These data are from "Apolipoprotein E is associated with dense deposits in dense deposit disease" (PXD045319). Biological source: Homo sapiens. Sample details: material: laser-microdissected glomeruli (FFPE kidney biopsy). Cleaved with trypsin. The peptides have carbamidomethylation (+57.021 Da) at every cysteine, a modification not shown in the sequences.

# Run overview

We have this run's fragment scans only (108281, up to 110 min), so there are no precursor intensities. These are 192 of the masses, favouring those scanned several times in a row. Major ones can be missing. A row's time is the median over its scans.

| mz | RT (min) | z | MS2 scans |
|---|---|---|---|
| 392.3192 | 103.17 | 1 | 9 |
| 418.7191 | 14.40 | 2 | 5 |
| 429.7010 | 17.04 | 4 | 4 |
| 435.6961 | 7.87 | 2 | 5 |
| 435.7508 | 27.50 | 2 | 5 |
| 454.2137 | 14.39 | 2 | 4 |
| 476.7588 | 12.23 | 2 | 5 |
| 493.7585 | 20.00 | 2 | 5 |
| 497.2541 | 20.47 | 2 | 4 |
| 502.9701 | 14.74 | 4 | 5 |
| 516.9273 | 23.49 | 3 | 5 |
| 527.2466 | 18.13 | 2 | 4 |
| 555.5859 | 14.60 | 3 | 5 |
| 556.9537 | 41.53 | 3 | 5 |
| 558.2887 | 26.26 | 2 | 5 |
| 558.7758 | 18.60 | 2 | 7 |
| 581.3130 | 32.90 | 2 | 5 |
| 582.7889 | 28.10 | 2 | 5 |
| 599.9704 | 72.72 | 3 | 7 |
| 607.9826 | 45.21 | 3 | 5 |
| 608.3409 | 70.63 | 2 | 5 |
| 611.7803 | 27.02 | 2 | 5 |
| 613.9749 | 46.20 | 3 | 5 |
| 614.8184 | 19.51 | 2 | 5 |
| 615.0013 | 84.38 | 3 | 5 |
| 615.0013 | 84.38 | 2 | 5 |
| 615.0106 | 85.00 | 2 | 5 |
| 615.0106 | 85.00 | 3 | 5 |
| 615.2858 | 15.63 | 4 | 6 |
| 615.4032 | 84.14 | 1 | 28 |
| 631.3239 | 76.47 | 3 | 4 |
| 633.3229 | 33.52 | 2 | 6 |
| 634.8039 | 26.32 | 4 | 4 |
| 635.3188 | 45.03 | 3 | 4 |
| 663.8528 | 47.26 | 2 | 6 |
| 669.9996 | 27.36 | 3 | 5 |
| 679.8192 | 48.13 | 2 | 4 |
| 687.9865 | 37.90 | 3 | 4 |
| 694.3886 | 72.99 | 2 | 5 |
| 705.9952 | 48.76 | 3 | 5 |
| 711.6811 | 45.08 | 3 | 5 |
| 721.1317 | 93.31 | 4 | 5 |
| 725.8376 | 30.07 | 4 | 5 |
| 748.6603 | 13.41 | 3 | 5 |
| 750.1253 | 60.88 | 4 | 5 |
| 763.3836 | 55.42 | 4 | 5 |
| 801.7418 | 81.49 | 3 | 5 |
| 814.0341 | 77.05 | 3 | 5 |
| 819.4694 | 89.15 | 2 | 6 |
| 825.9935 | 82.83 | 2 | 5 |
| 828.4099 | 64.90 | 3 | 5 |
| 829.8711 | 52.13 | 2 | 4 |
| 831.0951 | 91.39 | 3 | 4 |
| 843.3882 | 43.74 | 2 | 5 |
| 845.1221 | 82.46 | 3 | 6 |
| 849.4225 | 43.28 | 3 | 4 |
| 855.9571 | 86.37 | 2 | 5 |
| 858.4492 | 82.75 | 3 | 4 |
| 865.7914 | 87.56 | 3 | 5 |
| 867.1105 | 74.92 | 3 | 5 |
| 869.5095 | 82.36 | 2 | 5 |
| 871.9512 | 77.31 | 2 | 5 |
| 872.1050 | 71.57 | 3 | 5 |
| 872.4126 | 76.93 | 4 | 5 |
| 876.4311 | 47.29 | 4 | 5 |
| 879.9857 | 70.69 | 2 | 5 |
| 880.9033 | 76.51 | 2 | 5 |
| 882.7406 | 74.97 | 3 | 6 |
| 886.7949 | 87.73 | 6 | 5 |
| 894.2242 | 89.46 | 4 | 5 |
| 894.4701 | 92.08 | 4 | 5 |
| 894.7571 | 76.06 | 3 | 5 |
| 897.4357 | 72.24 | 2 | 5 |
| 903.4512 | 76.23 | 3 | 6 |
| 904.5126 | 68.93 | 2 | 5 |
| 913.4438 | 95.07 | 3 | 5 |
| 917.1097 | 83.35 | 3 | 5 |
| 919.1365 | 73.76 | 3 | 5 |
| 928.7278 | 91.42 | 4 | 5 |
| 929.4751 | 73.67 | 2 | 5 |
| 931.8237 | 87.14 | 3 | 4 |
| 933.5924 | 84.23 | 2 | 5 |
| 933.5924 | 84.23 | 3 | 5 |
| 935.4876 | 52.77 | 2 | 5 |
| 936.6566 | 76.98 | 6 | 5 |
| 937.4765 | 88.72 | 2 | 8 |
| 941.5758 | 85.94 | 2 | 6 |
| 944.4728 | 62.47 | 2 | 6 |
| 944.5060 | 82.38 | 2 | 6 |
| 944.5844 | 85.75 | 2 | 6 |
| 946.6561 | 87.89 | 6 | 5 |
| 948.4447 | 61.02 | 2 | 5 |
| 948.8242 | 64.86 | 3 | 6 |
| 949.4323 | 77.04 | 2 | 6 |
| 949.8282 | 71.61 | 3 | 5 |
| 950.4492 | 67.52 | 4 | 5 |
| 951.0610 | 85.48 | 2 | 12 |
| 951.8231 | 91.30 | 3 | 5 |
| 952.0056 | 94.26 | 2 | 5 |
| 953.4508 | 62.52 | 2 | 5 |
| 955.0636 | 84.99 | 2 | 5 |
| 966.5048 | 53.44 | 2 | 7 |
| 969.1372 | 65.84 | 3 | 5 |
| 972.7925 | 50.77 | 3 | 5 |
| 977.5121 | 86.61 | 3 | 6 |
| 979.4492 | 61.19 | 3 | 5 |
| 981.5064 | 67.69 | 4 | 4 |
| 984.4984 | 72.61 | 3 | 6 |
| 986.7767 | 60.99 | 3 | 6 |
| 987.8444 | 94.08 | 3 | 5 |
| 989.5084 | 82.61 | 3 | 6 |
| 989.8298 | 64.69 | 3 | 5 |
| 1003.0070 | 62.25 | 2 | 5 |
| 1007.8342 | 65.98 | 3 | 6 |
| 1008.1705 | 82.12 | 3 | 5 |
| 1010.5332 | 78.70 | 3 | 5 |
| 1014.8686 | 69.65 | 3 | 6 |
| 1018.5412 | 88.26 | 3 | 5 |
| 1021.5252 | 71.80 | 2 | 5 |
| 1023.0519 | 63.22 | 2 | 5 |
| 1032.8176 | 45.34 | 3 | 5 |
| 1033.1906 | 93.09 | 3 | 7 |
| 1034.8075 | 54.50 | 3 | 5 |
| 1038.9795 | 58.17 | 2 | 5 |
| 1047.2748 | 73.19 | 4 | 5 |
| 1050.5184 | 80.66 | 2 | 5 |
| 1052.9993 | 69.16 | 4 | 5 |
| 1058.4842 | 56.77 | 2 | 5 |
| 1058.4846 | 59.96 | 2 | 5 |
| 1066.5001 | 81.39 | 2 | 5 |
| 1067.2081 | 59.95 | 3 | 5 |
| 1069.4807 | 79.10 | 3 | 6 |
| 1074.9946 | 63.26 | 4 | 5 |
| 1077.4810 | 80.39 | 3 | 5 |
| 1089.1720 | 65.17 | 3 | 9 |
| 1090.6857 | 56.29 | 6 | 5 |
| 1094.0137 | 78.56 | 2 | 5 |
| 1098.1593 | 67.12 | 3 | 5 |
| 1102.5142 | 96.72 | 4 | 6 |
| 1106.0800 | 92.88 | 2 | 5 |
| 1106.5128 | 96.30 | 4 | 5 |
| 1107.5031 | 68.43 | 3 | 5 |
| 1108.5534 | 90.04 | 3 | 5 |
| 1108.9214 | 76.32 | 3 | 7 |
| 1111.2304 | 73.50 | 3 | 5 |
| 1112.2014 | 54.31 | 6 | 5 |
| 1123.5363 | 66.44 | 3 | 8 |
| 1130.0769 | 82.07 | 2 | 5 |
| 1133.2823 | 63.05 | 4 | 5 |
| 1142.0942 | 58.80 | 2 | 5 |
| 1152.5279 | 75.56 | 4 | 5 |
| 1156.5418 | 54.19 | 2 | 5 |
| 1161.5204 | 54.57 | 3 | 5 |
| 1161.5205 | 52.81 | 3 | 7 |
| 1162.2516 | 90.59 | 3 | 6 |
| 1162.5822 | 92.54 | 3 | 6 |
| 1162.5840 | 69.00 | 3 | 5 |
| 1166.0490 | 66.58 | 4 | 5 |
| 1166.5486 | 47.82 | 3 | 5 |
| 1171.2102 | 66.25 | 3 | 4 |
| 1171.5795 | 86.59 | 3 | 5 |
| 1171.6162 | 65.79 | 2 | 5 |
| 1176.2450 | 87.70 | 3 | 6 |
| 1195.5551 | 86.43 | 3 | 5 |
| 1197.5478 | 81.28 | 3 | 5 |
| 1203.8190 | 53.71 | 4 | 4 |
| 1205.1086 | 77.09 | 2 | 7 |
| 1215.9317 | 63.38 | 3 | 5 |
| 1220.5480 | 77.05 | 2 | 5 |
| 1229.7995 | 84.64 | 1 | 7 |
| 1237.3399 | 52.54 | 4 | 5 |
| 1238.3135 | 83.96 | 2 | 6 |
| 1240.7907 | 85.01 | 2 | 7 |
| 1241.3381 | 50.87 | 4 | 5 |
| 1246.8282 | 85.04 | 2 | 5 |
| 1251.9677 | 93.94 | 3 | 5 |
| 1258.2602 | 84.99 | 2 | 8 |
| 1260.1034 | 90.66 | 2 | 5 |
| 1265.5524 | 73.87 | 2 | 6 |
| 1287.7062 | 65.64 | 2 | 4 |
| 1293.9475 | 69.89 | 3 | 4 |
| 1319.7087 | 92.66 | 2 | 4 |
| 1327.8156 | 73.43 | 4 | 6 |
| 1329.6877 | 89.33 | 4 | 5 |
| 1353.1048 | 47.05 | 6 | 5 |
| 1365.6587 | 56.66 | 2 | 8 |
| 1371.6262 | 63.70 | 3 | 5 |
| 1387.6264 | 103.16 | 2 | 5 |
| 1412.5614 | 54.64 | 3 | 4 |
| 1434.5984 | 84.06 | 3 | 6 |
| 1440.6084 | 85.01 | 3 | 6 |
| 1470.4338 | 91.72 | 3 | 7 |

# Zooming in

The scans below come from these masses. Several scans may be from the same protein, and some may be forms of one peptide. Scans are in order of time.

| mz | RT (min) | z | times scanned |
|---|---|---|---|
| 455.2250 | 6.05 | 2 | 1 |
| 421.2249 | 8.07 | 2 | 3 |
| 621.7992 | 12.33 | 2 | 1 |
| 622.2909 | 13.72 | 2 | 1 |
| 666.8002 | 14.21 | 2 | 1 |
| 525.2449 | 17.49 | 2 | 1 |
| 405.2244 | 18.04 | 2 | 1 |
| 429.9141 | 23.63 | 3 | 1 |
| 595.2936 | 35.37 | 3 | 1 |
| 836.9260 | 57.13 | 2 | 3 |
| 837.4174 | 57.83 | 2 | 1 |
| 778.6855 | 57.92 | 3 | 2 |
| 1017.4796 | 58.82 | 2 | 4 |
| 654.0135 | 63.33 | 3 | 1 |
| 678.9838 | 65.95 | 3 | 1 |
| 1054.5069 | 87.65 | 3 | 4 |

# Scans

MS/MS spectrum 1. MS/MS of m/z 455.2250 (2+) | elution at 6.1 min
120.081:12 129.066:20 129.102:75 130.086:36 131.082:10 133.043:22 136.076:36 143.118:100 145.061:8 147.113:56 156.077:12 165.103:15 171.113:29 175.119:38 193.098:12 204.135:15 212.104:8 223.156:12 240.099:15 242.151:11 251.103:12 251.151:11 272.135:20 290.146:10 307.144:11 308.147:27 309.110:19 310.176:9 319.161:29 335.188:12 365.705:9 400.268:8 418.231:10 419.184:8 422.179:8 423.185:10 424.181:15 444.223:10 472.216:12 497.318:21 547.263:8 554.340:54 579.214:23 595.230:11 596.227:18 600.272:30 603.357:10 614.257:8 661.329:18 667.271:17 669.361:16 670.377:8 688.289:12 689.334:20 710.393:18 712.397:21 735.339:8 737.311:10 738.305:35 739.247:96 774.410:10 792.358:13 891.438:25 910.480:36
Call: RN(deam)AEQYK, fairly confident, 90%
Protein: Myosin-9 (MYH9, P35579)
Fragment ions: y1 +K 147.113, y2 +Y 310.176, b2 +RN(deam) 272.135, b4 +AE 472.216, b5 +Q 600.272, y1-H2O 129.102, y1-NH3 130.086, a4 444.223, Imm-Y 136.076

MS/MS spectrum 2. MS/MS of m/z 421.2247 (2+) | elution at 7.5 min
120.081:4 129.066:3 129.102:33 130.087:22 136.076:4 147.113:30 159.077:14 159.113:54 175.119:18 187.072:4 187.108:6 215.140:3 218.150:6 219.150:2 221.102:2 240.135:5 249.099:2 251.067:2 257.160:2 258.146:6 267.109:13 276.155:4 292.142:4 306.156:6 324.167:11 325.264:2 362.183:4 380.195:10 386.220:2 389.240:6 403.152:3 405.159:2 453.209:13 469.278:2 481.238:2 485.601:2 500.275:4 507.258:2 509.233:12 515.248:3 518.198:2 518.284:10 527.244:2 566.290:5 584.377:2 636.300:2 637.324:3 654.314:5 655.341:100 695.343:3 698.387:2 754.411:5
Call: SVHELEK, confident, 99%
Protein: Myosin-9 (MYH9, P35579)
Fragment ions: y1 +K 147.113, y2 +E 276.155, y3 +L 389.240, y4 +E 518.284, y5 +H 655.341, y6 +V 754.411, b2 +SV 187.108, b3 +H 324.167, b4 +E 453.209, b5 +L 566.290, b6 +E 695.343, y1-H2O 129.102, y1-NH3 130.087, y2-H2O 258.146, y4-H2O 500.275, y5-H2O 637.324, b3-H2O 306.156, a2 159.113, int HE-H2O 249.099, int HE 267.109, int HEL-H2O 362.183, int HEL 380.195, int HELE 509.233

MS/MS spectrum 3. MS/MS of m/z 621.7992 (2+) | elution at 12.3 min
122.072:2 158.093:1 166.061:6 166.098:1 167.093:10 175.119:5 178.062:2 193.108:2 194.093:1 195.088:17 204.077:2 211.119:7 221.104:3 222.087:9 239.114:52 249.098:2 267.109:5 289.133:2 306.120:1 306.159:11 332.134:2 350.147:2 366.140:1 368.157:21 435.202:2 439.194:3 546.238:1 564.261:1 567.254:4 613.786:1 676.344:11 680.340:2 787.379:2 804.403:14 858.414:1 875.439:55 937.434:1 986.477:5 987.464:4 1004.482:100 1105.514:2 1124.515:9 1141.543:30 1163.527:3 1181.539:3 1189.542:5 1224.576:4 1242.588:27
Call: THEAQIQEMR, confident, 99%
Protein: Myosin-9 (MYH9, P35579)
Fragment ions: y1 +R 175.119, y2 +M 306.159, y3 +E 435.202, y5 +IQ 676.344, y6 +Q 804.403, y7 +A 875.439, y8 +E 1004.482, y9 +H 1141.543, b2 +TH 239.114, b3 +E 368.157, b4 +A 439.194, b5 +Q 567.254, b6 +I 680.340, b8 +QE 937.434, y1-NH3 158.093, y2-NH3 289.133, y4-NH3 546.238, y6-NH3 787.379, y7-NH3 858.414, y8-H2O 986.477, y8-NH3 987.464, y9-NH3 1124.515, b2-H2O 221.104, b3-H2O 350.147, a2 211.119, prec 1242.588, int HE-H2O 249.098, int HE 267.109

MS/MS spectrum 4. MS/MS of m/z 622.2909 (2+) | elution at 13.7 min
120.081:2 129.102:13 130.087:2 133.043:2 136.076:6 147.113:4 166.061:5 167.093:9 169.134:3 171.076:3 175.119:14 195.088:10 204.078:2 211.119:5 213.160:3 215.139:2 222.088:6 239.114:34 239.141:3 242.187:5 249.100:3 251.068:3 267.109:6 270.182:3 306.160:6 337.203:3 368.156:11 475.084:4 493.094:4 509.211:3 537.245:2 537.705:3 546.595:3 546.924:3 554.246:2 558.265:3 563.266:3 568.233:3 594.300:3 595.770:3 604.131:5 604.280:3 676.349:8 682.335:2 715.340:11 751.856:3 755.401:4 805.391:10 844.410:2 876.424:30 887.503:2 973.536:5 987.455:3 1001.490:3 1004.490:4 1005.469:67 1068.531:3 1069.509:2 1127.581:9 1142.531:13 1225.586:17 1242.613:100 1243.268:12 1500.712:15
Relative to scan 3, the neutral mass is about 0.98 Da heavier. Recurring here: scan 3's b2, b3, y1, y2 and y5. Shifted by that mass: that scan's b5 to 568.233, y6 to 805.391, y7 to 876.424, y8 to 1005.469, y9 to 1142.531.
Call: THEAQ(deam)IQEMR, confident, 99%
Protein: Myosin-9 (MYH9, P35579)
Fragment ions: y1 +R 175.119, y2 +M 306.160, y4 +QE 563.266, y5 +I 676.349, y6 +Q(deam) 805.391, y7 +A 876.424, y8 +E 1005.469, y9 +H 1142.531, b2 +TH 239.114, b3 +E 368.156, b5 +AQ(deam) 568.233, y8-H2O 987.455, a2 211.119

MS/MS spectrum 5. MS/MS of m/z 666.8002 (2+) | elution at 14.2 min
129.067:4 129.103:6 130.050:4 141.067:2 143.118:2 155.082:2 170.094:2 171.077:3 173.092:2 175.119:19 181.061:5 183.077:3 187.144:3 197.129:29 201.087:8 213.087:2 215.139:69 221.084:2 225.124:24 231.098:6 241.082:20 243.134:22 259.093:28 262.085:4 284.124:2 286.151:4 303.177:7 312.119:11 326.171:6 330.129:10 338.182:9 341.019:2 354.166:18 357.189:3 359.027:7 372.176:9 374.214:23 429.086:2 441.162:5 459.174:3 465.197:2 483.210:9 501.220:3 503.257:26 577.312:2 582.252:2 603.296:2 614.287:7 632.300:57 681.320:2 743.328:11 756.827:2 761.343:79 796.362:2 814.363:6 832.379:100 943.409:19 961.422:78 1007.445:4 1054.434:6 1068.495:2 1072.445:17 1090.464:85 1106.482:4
Call: Q(deam)LEEAEEEAQR, confident, 99%
Protein: Myosin-9 (MYH9, P35579)
Fragment ions: y1 +R 175.119, y2 +Q 303.177, y3 +A 374.214, y4 +E 503.257, y5 +E 632.300, y6 +E 761.343, y7 +A 832.379, y8 +E 961.422, y9 +E 1090.464, b2 +Q(deam)L 243.134, b3 +E 372.176, b4 +E 501.220, y2-NH3 286.151, y3-NH3 357.189, y5-H2O 614.287, y6-H2O 743.328, y7-H2O 814.363, y8-H2O 943.409, y9-H2O 1072.445, b2-H2O 225.124, b3-H2O 354.166, b4-H2O 483.210, a2 215.139, int EA-CO 173.092, int EA-H2O 183.077, int EA 201.087, int EE-CO 231.098, int EE-H2O 241.082, int EE 259.093, int EEA-H2O 312.119, int EEA 330.129, int EEAE 459.174

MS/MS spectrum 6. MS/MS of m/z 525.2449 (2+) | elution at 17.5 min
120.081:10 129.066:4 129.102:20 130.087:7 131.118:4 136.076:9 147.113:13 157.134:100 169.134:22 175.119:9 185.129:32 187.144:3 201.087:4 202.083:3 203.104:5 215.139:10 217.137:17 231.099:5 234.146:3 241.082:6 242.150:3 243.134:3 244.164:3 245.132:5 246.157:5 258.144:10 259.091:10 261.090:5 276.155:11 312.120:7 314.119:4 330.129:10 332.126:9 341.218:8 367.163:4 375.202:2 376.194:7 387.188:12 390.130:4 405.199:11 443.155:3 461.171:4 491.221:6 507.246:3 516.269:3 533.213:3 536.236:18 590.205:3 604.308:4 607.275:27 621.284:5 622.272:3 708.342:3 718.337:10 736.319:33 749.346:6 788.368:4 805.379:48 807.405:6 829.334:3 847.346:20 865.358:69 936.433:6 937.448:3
Call: ALEEAMEQ(deam)K, confident, 99%
Protein: Myosin-9 (MYH9, P35579)
Fragment ions: y1 +K 147.113, y2 +Q(deam) 276.155, y3 +E 405.199, y4 +M 536.236, y5 +A 607.275, y6 +E 736.319, y7 +E 865.358, b2 +AL 185.129, y1-H2O 129.102, y1-NH3 130.087, y2-H2O 258.144, y3-H2O 387.188, y7-H2O 847.346, a2 157.134, int EA 201.087, int LE-CO 215.139, int EE-CO 231.099, int EE-H2O 241.082, int LE 243.134, int EE 259.091, int ME 261.090, int EEA-H2O 312.120, int EAM-H2O 314.119, int EEA 330.129, int EAM 332.126, int MEQ(deam) 390.130, int EEAM 461.171

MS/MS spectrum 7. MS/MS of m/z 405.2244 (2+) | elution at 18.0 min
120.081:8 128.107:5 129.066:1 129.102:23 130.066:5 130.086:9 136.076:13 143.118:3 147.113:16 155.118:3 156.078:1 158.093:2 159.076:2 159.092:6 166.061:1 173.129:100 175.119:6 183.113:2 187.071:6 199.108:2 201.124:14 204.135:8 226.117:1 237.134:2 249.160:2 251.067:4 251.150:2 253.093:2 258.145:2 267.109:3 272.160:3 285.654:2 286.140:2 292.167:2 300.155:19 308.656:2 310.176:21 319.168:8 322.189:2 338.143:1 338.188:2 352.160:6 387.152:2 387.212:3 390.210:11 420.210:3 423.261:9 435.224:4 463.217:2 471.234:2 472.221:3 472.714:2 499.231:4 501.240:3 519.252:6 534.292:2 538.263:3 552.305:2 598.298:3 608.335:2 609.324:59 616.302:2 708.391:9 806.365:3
Call: TVGQ(deam)LYK, confident, 99%
Protein: Myosin-9 (MYH9, P35579) (or a close relative)
Fragment ions: y1 +K 147.113, y2 +Y 310.176, y3 +L 423.261, y4 +Q(deam) 552.305, y5 +G 609.324, y6 +V 708.391, b2 +TV 201.124, b3 +G 258.145, y1-H2O 129.102, y1-NH3 130.086, y2-H2O 292.167, y4-H2O 534.292, b2-H2O 183.113, a2 173.129, int GQ(deam)-CO 159.076, int GQ(deam) 187.071, int VGQ(deam) 286.140, int GQ(deam)L 300.155, int GQ(deam)LY 463.217, Imm-Y 136.076

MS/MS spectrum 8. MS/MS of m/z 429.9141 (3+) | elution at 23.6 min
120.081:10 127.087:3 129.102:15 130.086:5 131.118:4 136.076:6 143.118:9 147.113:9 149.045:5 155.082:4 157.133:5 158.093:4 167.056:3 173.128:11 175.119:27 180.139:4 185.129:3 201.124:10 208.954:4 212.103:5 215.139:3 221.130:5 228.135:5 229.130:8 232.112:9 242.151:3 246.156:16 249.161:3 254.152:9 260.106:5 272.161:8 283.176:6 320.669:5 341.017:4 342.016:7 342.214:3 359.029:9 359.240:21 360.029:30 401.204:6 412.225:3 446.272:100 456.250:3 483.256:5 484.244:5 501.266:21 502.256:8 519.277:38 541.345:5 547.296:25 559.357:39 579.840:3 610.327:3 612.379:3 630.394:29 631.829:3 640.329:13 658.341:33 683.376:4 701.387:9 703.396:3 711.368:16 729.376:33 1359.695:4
Call: EKETK(ac)ALSLAR, fairly confident, 85%
Protein: Myosin-9 (MYH9, P35579) (or a close relative)
Fragment ions: y1 +R 175.119, y2 +A 246.156, y3 +L 359.240, y4 +S 446.272, y5 +L 559.357, y6 +A 630.394, y10^2 579.840, b5 658.341, b6 +A 729.376, y1-NH3 158.093, y2-NH3 229.130, y3-NH3 342.214, y5-H2O 541.345, y6-H2O 612.379, b5-H2O 640.329, b5-H2O^2 320.669, b6-H2O 711.368, b8-H2O^2 456.250, a6 701.387, int AL-CO 157.133, int LS-CO 173.128, int AL 185.129, int LS 201.124, int K(ac)A 242.151, int TK(ac)-H2O 254.152, int TK(ac) 272.161, int ETK(ac) 401.204, Imm-K(ac) 143.118

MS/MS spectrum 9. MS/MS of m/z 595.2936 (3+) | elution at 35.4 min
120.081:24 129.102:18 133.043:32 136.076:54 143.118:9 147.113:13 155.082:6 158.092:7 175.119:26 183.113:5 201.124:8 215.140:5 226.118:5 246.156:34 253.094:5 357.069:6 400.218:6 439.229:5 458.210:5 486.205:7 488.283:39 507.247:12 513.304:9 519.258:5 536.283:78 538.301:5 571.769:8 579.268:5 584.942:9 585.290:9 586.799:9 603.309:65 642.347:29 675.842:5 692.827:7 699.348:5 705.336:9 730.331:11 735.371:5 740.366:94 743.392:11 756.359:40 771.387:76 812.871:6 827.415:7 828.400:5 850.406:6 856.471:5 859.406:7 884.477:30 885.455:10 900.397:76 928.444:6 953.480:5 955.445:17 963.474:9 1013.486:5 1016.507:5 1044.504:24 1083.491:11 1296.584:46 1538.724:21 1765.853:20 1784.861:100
Call: KQE(me)LEEICHDLEAR, leaning, 70%; K(me)QELEEICHDLEAR, doubtful, 15%
These differ only in where the modification sits.
Protein: Myosin-9 (MYH9, P35579)
Fragment ions for the first candidate: y1 +R 175.119, y2 +A 246.156, y4 +LE 488.283, y5 +D 603.309, y6 +H 740.366, y7 +C 900.397, y8 +I 1013.486, y8^2 507.247, y9^2 +E 571.769, y11^2 +LE 692.827, y13^2 +QE(me) 828.400, b3 +KQE(me) 400.218, b4 +L 513.304, b5 +E 642.347, b6 +E 771.387, b7 +I 884.477, b8 +C 1044.504, b10 +HD 1296.584, b11^2 +L 705.336, b12 +E 1538.724, y1-NH3 158.092, y5-H2O 585.290, b2-H2O^2 120.081, a6 743.392, a8 1016.507, int HD 253.094, Imm-C(cam) 133.043

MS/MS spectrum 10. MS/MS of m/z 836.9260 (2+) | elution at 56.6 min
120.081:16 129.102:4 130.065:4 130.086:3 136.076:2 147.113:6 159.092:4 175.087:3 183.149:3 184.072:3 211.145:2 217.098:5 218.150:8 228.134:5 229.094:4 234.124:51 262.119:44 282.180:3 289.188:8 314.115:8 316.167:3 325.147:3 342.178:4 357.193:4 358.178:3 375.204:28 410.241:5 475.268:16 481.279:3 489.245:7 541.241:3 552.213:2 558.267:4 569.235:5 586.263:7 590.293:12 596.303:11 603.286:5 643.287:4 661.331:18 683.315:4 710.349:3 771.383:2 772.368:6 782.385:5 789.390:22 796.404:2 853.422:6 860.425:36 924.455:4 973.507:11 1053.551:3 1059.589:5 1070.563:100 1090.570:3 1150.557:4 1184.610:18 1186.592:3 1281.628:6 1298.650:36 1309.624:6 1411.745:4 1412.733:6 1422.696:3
Call: NFINNPLAQADWAAK, confident, 99%
Protein: Myosin-9 (MYH9, P35579)
Fragment ions: y1 +K 147.113, y2 +A 218.150, y3 +A 289.188, y4 +W 475.268, y5 +D 590.293, y6 +A 661.331, y7 +Q 789.390, y8 +A 860.425, y9 +L 973.507, y10 +P 1070.563, y11 +N 1184.610, y12 +N 1298.650, y13 +I 1411.745, b2 +NF 262.119, b3 +I 375.204, b4 +N 489.245, b5 +N 603.286, y1-H2O 129.102, y1-NH3 130.086, y7-H2O 771.383, y7-NH3 772.368, y10-NH3 1053.551, y12-NH3 1281.628, b3-H2O 357.193, b3-NH3 358.178, b5-NH3 586.263, b6-NH3 683.315, b7-NH3 796.404, a2 234.124, int PL-CO 183.149, int PL 211.145, int IN 228.134, int NN 229.094, int PLA 282.180, int INN 342.178, int PLAQ 410.241, int PLAQA 481.279, int PLAQAD 596.303, Imm-F 120.081, Imm-W 159.092

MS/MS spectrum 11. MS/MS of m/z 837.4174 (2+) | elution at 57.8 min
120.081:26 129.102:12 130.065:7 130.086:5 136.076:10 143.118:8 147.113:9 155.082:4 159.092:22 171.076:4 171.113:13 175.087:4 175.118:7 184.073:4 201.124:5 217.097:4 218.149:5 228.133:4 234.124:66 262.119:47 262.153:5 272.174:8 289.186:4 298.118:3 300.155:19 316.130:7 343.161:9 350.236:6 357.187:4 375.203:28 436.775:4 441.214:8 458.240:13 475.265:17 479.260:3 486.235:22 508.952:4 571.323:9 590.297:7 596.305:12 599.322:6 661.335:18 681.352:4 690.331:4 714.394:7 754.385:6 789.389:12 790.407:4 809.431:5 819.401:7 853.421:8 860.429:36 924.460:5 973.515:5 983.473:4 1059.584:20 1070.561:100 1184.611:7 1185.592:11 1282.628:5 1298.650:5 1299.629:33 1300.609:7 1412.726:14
Compared with scan 10, the neutral mass is about 0.98 Da heavier. Recurring here: that scan's y3, y4, y5, y6, y7, y8, y9 and y10. Shifted by that mass: scan 10's y11 to 1185.592, y12 to 1299.629, y13 to 1412.726.
Call: NFINN(deam)PLAQADWAAK, tentative, 60%; NFIN(deam)NPLAQADWAAK, tentative, 40%
These differ only in where the modification sits.
Protein: Myosin-9 (MYH9, P35579)
Fragment ions for the first candidate: y1 +K 147.113, y2 +A 218.149, y3 +A 289.186, y4 +W 475.265, y5 +D 590.297, y6 +A 661.335, y7 +Q 789.389, y8 +A 860.429, y9 +L 973.515, y10 +P 1070.561, y11 +N(deam) 1185.592, y12 +N 1299.629, y13 +I 1412.726, b2 +NF 262.119, b3 +I 375.203, y1-H2O 129.102, y1-NH3 130.086, y2-NH3 201.124, y4-NH3 458.240, y12-NH3 1282.628, b3-H2O 357.187, a2 234.124, int IN 228.133, int INN(deam) 343.161, int PLAQAD 596.305, Imm-F 120.081, Imm-W 159.092

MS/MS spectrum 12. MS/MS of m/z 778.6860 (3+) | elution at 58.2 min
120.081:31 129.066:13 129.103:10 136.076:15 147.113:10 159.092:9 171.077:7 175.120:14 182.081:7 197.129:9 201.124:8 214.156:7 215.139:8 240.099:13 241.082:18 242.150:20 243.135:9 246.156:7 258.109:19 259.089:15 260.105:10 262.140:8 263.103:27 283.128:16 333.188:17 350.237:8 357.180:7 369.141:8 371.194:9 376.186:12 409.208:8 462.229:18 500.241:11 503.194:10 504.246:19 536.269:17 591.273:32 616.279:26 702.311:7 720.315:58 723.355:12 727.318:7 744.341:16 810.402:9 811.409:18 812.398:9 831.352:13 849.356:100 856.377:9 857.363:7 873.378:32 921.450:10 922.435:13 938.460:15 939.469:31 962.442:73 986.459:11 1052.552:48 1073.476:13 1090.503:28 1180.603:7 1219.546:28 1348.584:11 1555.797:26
Call: MQQN(deam)IQELEEQLEEEESAR, tentative, 60%; MQQ(deam)NIQELEEQLEEEESAR, doubtful, 35%
These differ only in where the modification sits.
Protein: Myosin-9 (MYH9, P35579)
Fragment ions for the first candidate: y1 +R 175.120, y2 +A 246.156, y3 +S 333.188, y4 +E 462.229, y5 +E 591.273, y6 +E 720.315, y7 +E 849.356, y8 +L 962.442, y9 +Q 1090.503, y10 +E 1219.546, y11 +E 1348.584, b2 +MQ 260.105, b4 +QN(deam) 503.194, b5 +I 616.279, b6 +Q 744.341, b7 +E 873.378, b8 +L 986.459, y6-H2O 702.311, y7-H2O 831.352, y9-NH3 1073.476, int IQ-CO 214.156, int EL-CO 215.139, int QE-H2O 240.099, int IQ 242.150, int EL 243.135, int QE 258.109, int QN(deam)I 357.180, int IQE 371.194

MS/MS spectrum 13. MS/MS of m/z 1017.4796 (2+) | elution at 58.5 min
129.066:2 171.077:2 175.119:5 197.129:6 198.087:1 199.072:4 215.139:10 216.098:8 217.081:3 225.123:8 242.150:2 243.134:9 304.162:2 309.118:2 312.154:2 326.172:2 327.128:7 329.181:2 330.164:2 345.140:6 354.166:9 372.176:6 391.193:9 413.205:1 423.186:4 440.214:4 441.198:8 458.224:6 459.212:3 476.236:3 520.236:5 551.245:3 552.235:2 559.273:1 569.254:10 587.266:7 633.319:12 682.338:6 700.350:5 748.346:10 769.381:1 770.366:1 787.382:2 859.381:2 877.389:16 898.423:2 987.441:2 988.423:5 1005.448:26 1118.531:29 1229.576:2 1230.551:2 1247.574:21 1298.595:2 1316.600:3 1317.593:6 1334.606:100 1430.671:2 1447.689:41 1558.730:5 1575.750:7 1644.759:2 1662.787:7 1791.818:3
Call: ELESQISELQEDLESER, confident, 99%
Protein: Myosin-9 (MYH9, P35579)
Fragment ions: y1 +R 175.119, y2 +E 304.162, y3 +S 391.193, y4 +E 520.236, y5 +L 633.319, y6 +D 748.346, y7 +E 877.389, y8 +Q 1005.448, y9 +L 1118.531, y10 +E 1247.574, y11 +S 1334.606, y12 +I 1447.689, y13 +Q 1575.750, y14 +S 1662.787, y15 +E 1791.818, b2 +EL 243.134, b3 +E 372.176, b4 +S 459.212, b5 +Q 587.266, b6 +I 700.350, b7 +S 787.382, y7-H2O 859.381, y8-H2O 987.441, y8-NH3 988.423, y10-NH3 1230.551, y11-H2O 1316.600, y12-NH3 1430.671, y13-NH3 1558.730, y14-H2O 1644.759, b2-H2O 225.123, b3-H2O 354.166, b4-H2O 441.198, b5-H2O 569.254, b6-H2O 682.338, b8-H2O 898.423, a2 215.139, a5 559.273, int SQ-H2O 198.087, int ES-H2O 199.072, int SQ 216.098, int ES 217.081, int QI 242.150, int LES-H2O 312.154, int ESQ-H2O 327.128, int SQI 329.181, int LES 330.164, int ESQ 345.140, int LESQ 458.224

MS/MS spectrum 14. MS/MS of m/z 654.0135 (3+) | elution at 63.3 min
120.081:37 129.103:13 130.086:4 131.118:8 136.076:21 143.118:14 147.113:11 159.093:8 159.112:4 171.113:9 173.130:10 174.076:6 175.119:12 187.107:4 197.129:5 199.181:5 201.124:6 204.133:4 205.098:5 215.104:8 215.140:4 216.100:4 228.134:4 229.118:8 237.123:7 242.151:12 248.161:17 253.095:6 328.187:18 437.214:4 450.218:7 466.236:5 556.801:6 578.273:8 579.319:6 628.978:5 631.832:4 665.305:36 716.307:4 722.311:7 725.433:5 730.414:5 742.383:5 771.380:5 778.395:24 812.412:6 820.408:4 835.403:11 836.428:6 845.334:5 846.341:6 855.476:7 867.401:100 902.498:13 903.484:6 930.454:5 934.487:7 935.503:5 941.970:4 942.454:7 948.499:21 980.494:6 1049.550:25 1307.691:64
Call: none found

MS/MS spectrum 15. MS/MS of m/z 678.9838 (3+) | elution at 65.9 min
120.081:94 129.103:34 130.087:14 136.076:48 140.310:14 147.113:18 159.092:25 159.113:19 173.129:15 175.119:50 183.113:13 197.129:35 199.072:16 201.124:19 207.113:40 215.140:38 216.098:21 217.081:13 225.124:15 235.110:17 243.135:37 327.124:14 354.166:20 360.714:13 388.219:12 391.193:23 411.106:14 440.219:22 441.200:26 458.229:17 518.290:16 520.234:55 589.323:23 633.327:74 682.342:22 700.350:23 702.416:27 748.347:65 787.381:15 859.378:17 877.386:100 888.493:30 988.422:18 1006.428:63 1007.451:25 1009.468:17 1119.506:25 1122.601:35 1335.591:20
Compared with scan 13, the neutral mass is about 0.98 Da heavier. Recurring here: scan 13's b2, b6, b7, y1, y3, y4, y6 and y7. Shifted by that mass: scan 13's y8 to 1006.428, y9 to 1119.506, y11 to 1335.591.
Call: ELESQISELQ(deam)EDLESER, confident, 99%
Protein: Myosin-9 (MYH9, P35579)
Fragment ions: y1 +R 175.119, y3 +SE 391.193, y4 +E 520.234, y6 +DL 748.347, y7 +E 877.386, y8 +Q(deam) 1006.428, y9 +L 1119.506, y11 +SE 1335.591, b2 +EL 243.135, b6 700.350, b7 +S 787.381, y7-H2O 859.378, y8-H2O 988.422, b2-H2O 225.124, b3-H2O 354.166, b4-H2O 441.200, b6-H2O 682.342, a2 215.140, int IS-CO 173.129, int IS-H2O 183.113, int ES-H2O 199.072, int IS 201.124, int SQ 216.098, int ES 217.081

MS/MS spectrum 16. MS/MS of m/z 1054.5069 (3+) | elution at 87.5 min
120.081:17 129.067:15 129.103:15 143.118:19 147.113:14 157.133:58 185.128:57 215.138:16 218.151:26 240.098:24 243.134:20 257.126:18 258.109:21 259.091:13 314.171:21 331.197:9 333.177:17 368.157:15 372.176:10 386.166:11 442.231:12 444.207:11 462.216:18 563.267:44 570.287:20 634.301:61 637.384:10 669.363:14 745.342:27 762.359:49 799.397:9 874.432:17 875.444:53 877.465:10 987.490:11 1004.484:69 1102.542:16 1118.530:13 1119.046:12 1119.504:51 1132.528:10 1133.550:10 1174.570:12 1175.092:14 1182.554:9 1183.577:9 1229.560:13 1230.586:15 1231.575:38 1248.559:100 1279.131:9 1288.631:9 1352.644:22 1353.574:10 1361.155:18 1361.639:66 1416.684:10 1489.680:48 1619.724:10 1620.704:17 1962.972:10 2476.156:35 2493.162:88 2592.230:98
Call: ALEQQVEEMK(me)TQLEELEDELQATEDAK, tentative, 60%; ALEQQVEE(me)MKTQLEELEDELQATEDAK, doubtful, 15%
These differ only in where the modification sits.
Protein: Myosin-9 (MYH9, P35579), if the peptide is right
Fragment ions for the first candidate: y1 +K 147.113, y2 +A 218.151, y3 +D 333.177, y4 +E 462.216, y5 +T 563.267, y6 +A 634.301, y7 +Q 762.359, y8 +L 875.444, y9 +E 1004.484, y10 +D 1119.504, y11 +E 1248.559, y12 +L 1361.639, y14 +EE 1619.724, y20^2 1182.554, y21 +E 2493.162, y22 +V 2592.230, b2 +AL 185.128, b3 +E 314.171, b4 +Q 442.231, b5 +Q 570.287, b6 +V 669.363, y1-H2O 129.103, y4-H2O 444.207, y7-NH3 745.342, y21-NH3 2476.156, b10-NH3 1183.577, a2 157.133, int LE-CO 215.138, int EQ-H2O 240.098, int LE 243.134, int QQ 257.126, int EQ 258.109, int EE 259.091, int EQQ-H2O 368.157, int LEE 372.176, int EQQ 386.166

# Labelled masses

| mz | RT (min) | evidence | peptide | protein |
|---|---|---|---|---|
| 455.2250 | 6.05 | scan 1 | RN(deam)AEQYK | MYH9 |
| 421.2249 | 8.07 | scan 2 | SVHELEK | MYH9 |
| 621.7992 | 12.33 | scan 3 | THEAQIQEMR | MYH9 |
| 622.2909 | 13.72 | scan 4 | THEAQ(deam)IQEMR | MYH9 |
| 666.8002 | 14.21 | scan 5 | Q(deam)LEEAEEEAQR | MYH9 |
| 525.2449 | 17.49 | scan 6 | ALEEAMEQ(deam)K | MYH9 |
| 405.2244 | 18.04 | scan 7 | TVGQ(deam)LYK | MYH9 (or a close relative) |
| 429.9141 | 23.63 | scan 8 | EKETK(ac)ALSLAR | MYH9 (or a close relative) |
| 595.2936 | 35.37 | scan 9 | KQE(me)LEEICHDLEAR (site uncertain) | MYH9 |
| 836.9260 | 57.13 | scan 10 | NFINNPLAQADWAAK | MYH9 |
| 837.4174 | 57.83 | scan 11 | NFINN(deam)PLAQADWAAK (site uncertain) | MYH9 |
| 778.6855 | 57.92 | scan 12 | MQQN(deam)IQELEEQLEEEESAR (site uncertain) | MYH9 |
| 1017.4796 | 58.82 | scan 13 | ELESQISELQEDLESER | MYH9 |
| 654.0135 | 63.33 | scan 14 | unlabelled | - |
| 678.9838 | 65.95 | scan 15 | ELESQISELQ(deam)EDLESER | MYH9 |
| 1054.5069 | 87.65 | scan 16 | ALEQQVEEMK(me)TQLEELEDELQATEDAK (uncertain) | MYH9, if the peptide is right |

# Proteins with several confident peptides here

- Scans 1, 2, 3, 4, 5, 6, 7, 8, 9, 10, 11, 12, 13 and 15: 11 peptides of Myosin-9 (MYH9, P35579). These scans cover residues 15-29, 645-651, 910-923, 941-959, 1108-1124, 1182-1191, 1473-1492, 1519-1525, 1856-1862 and 1878-1888 of its 1960 residues. 2 of the peptides could also come from a close relative. Scan 16 may belong here too.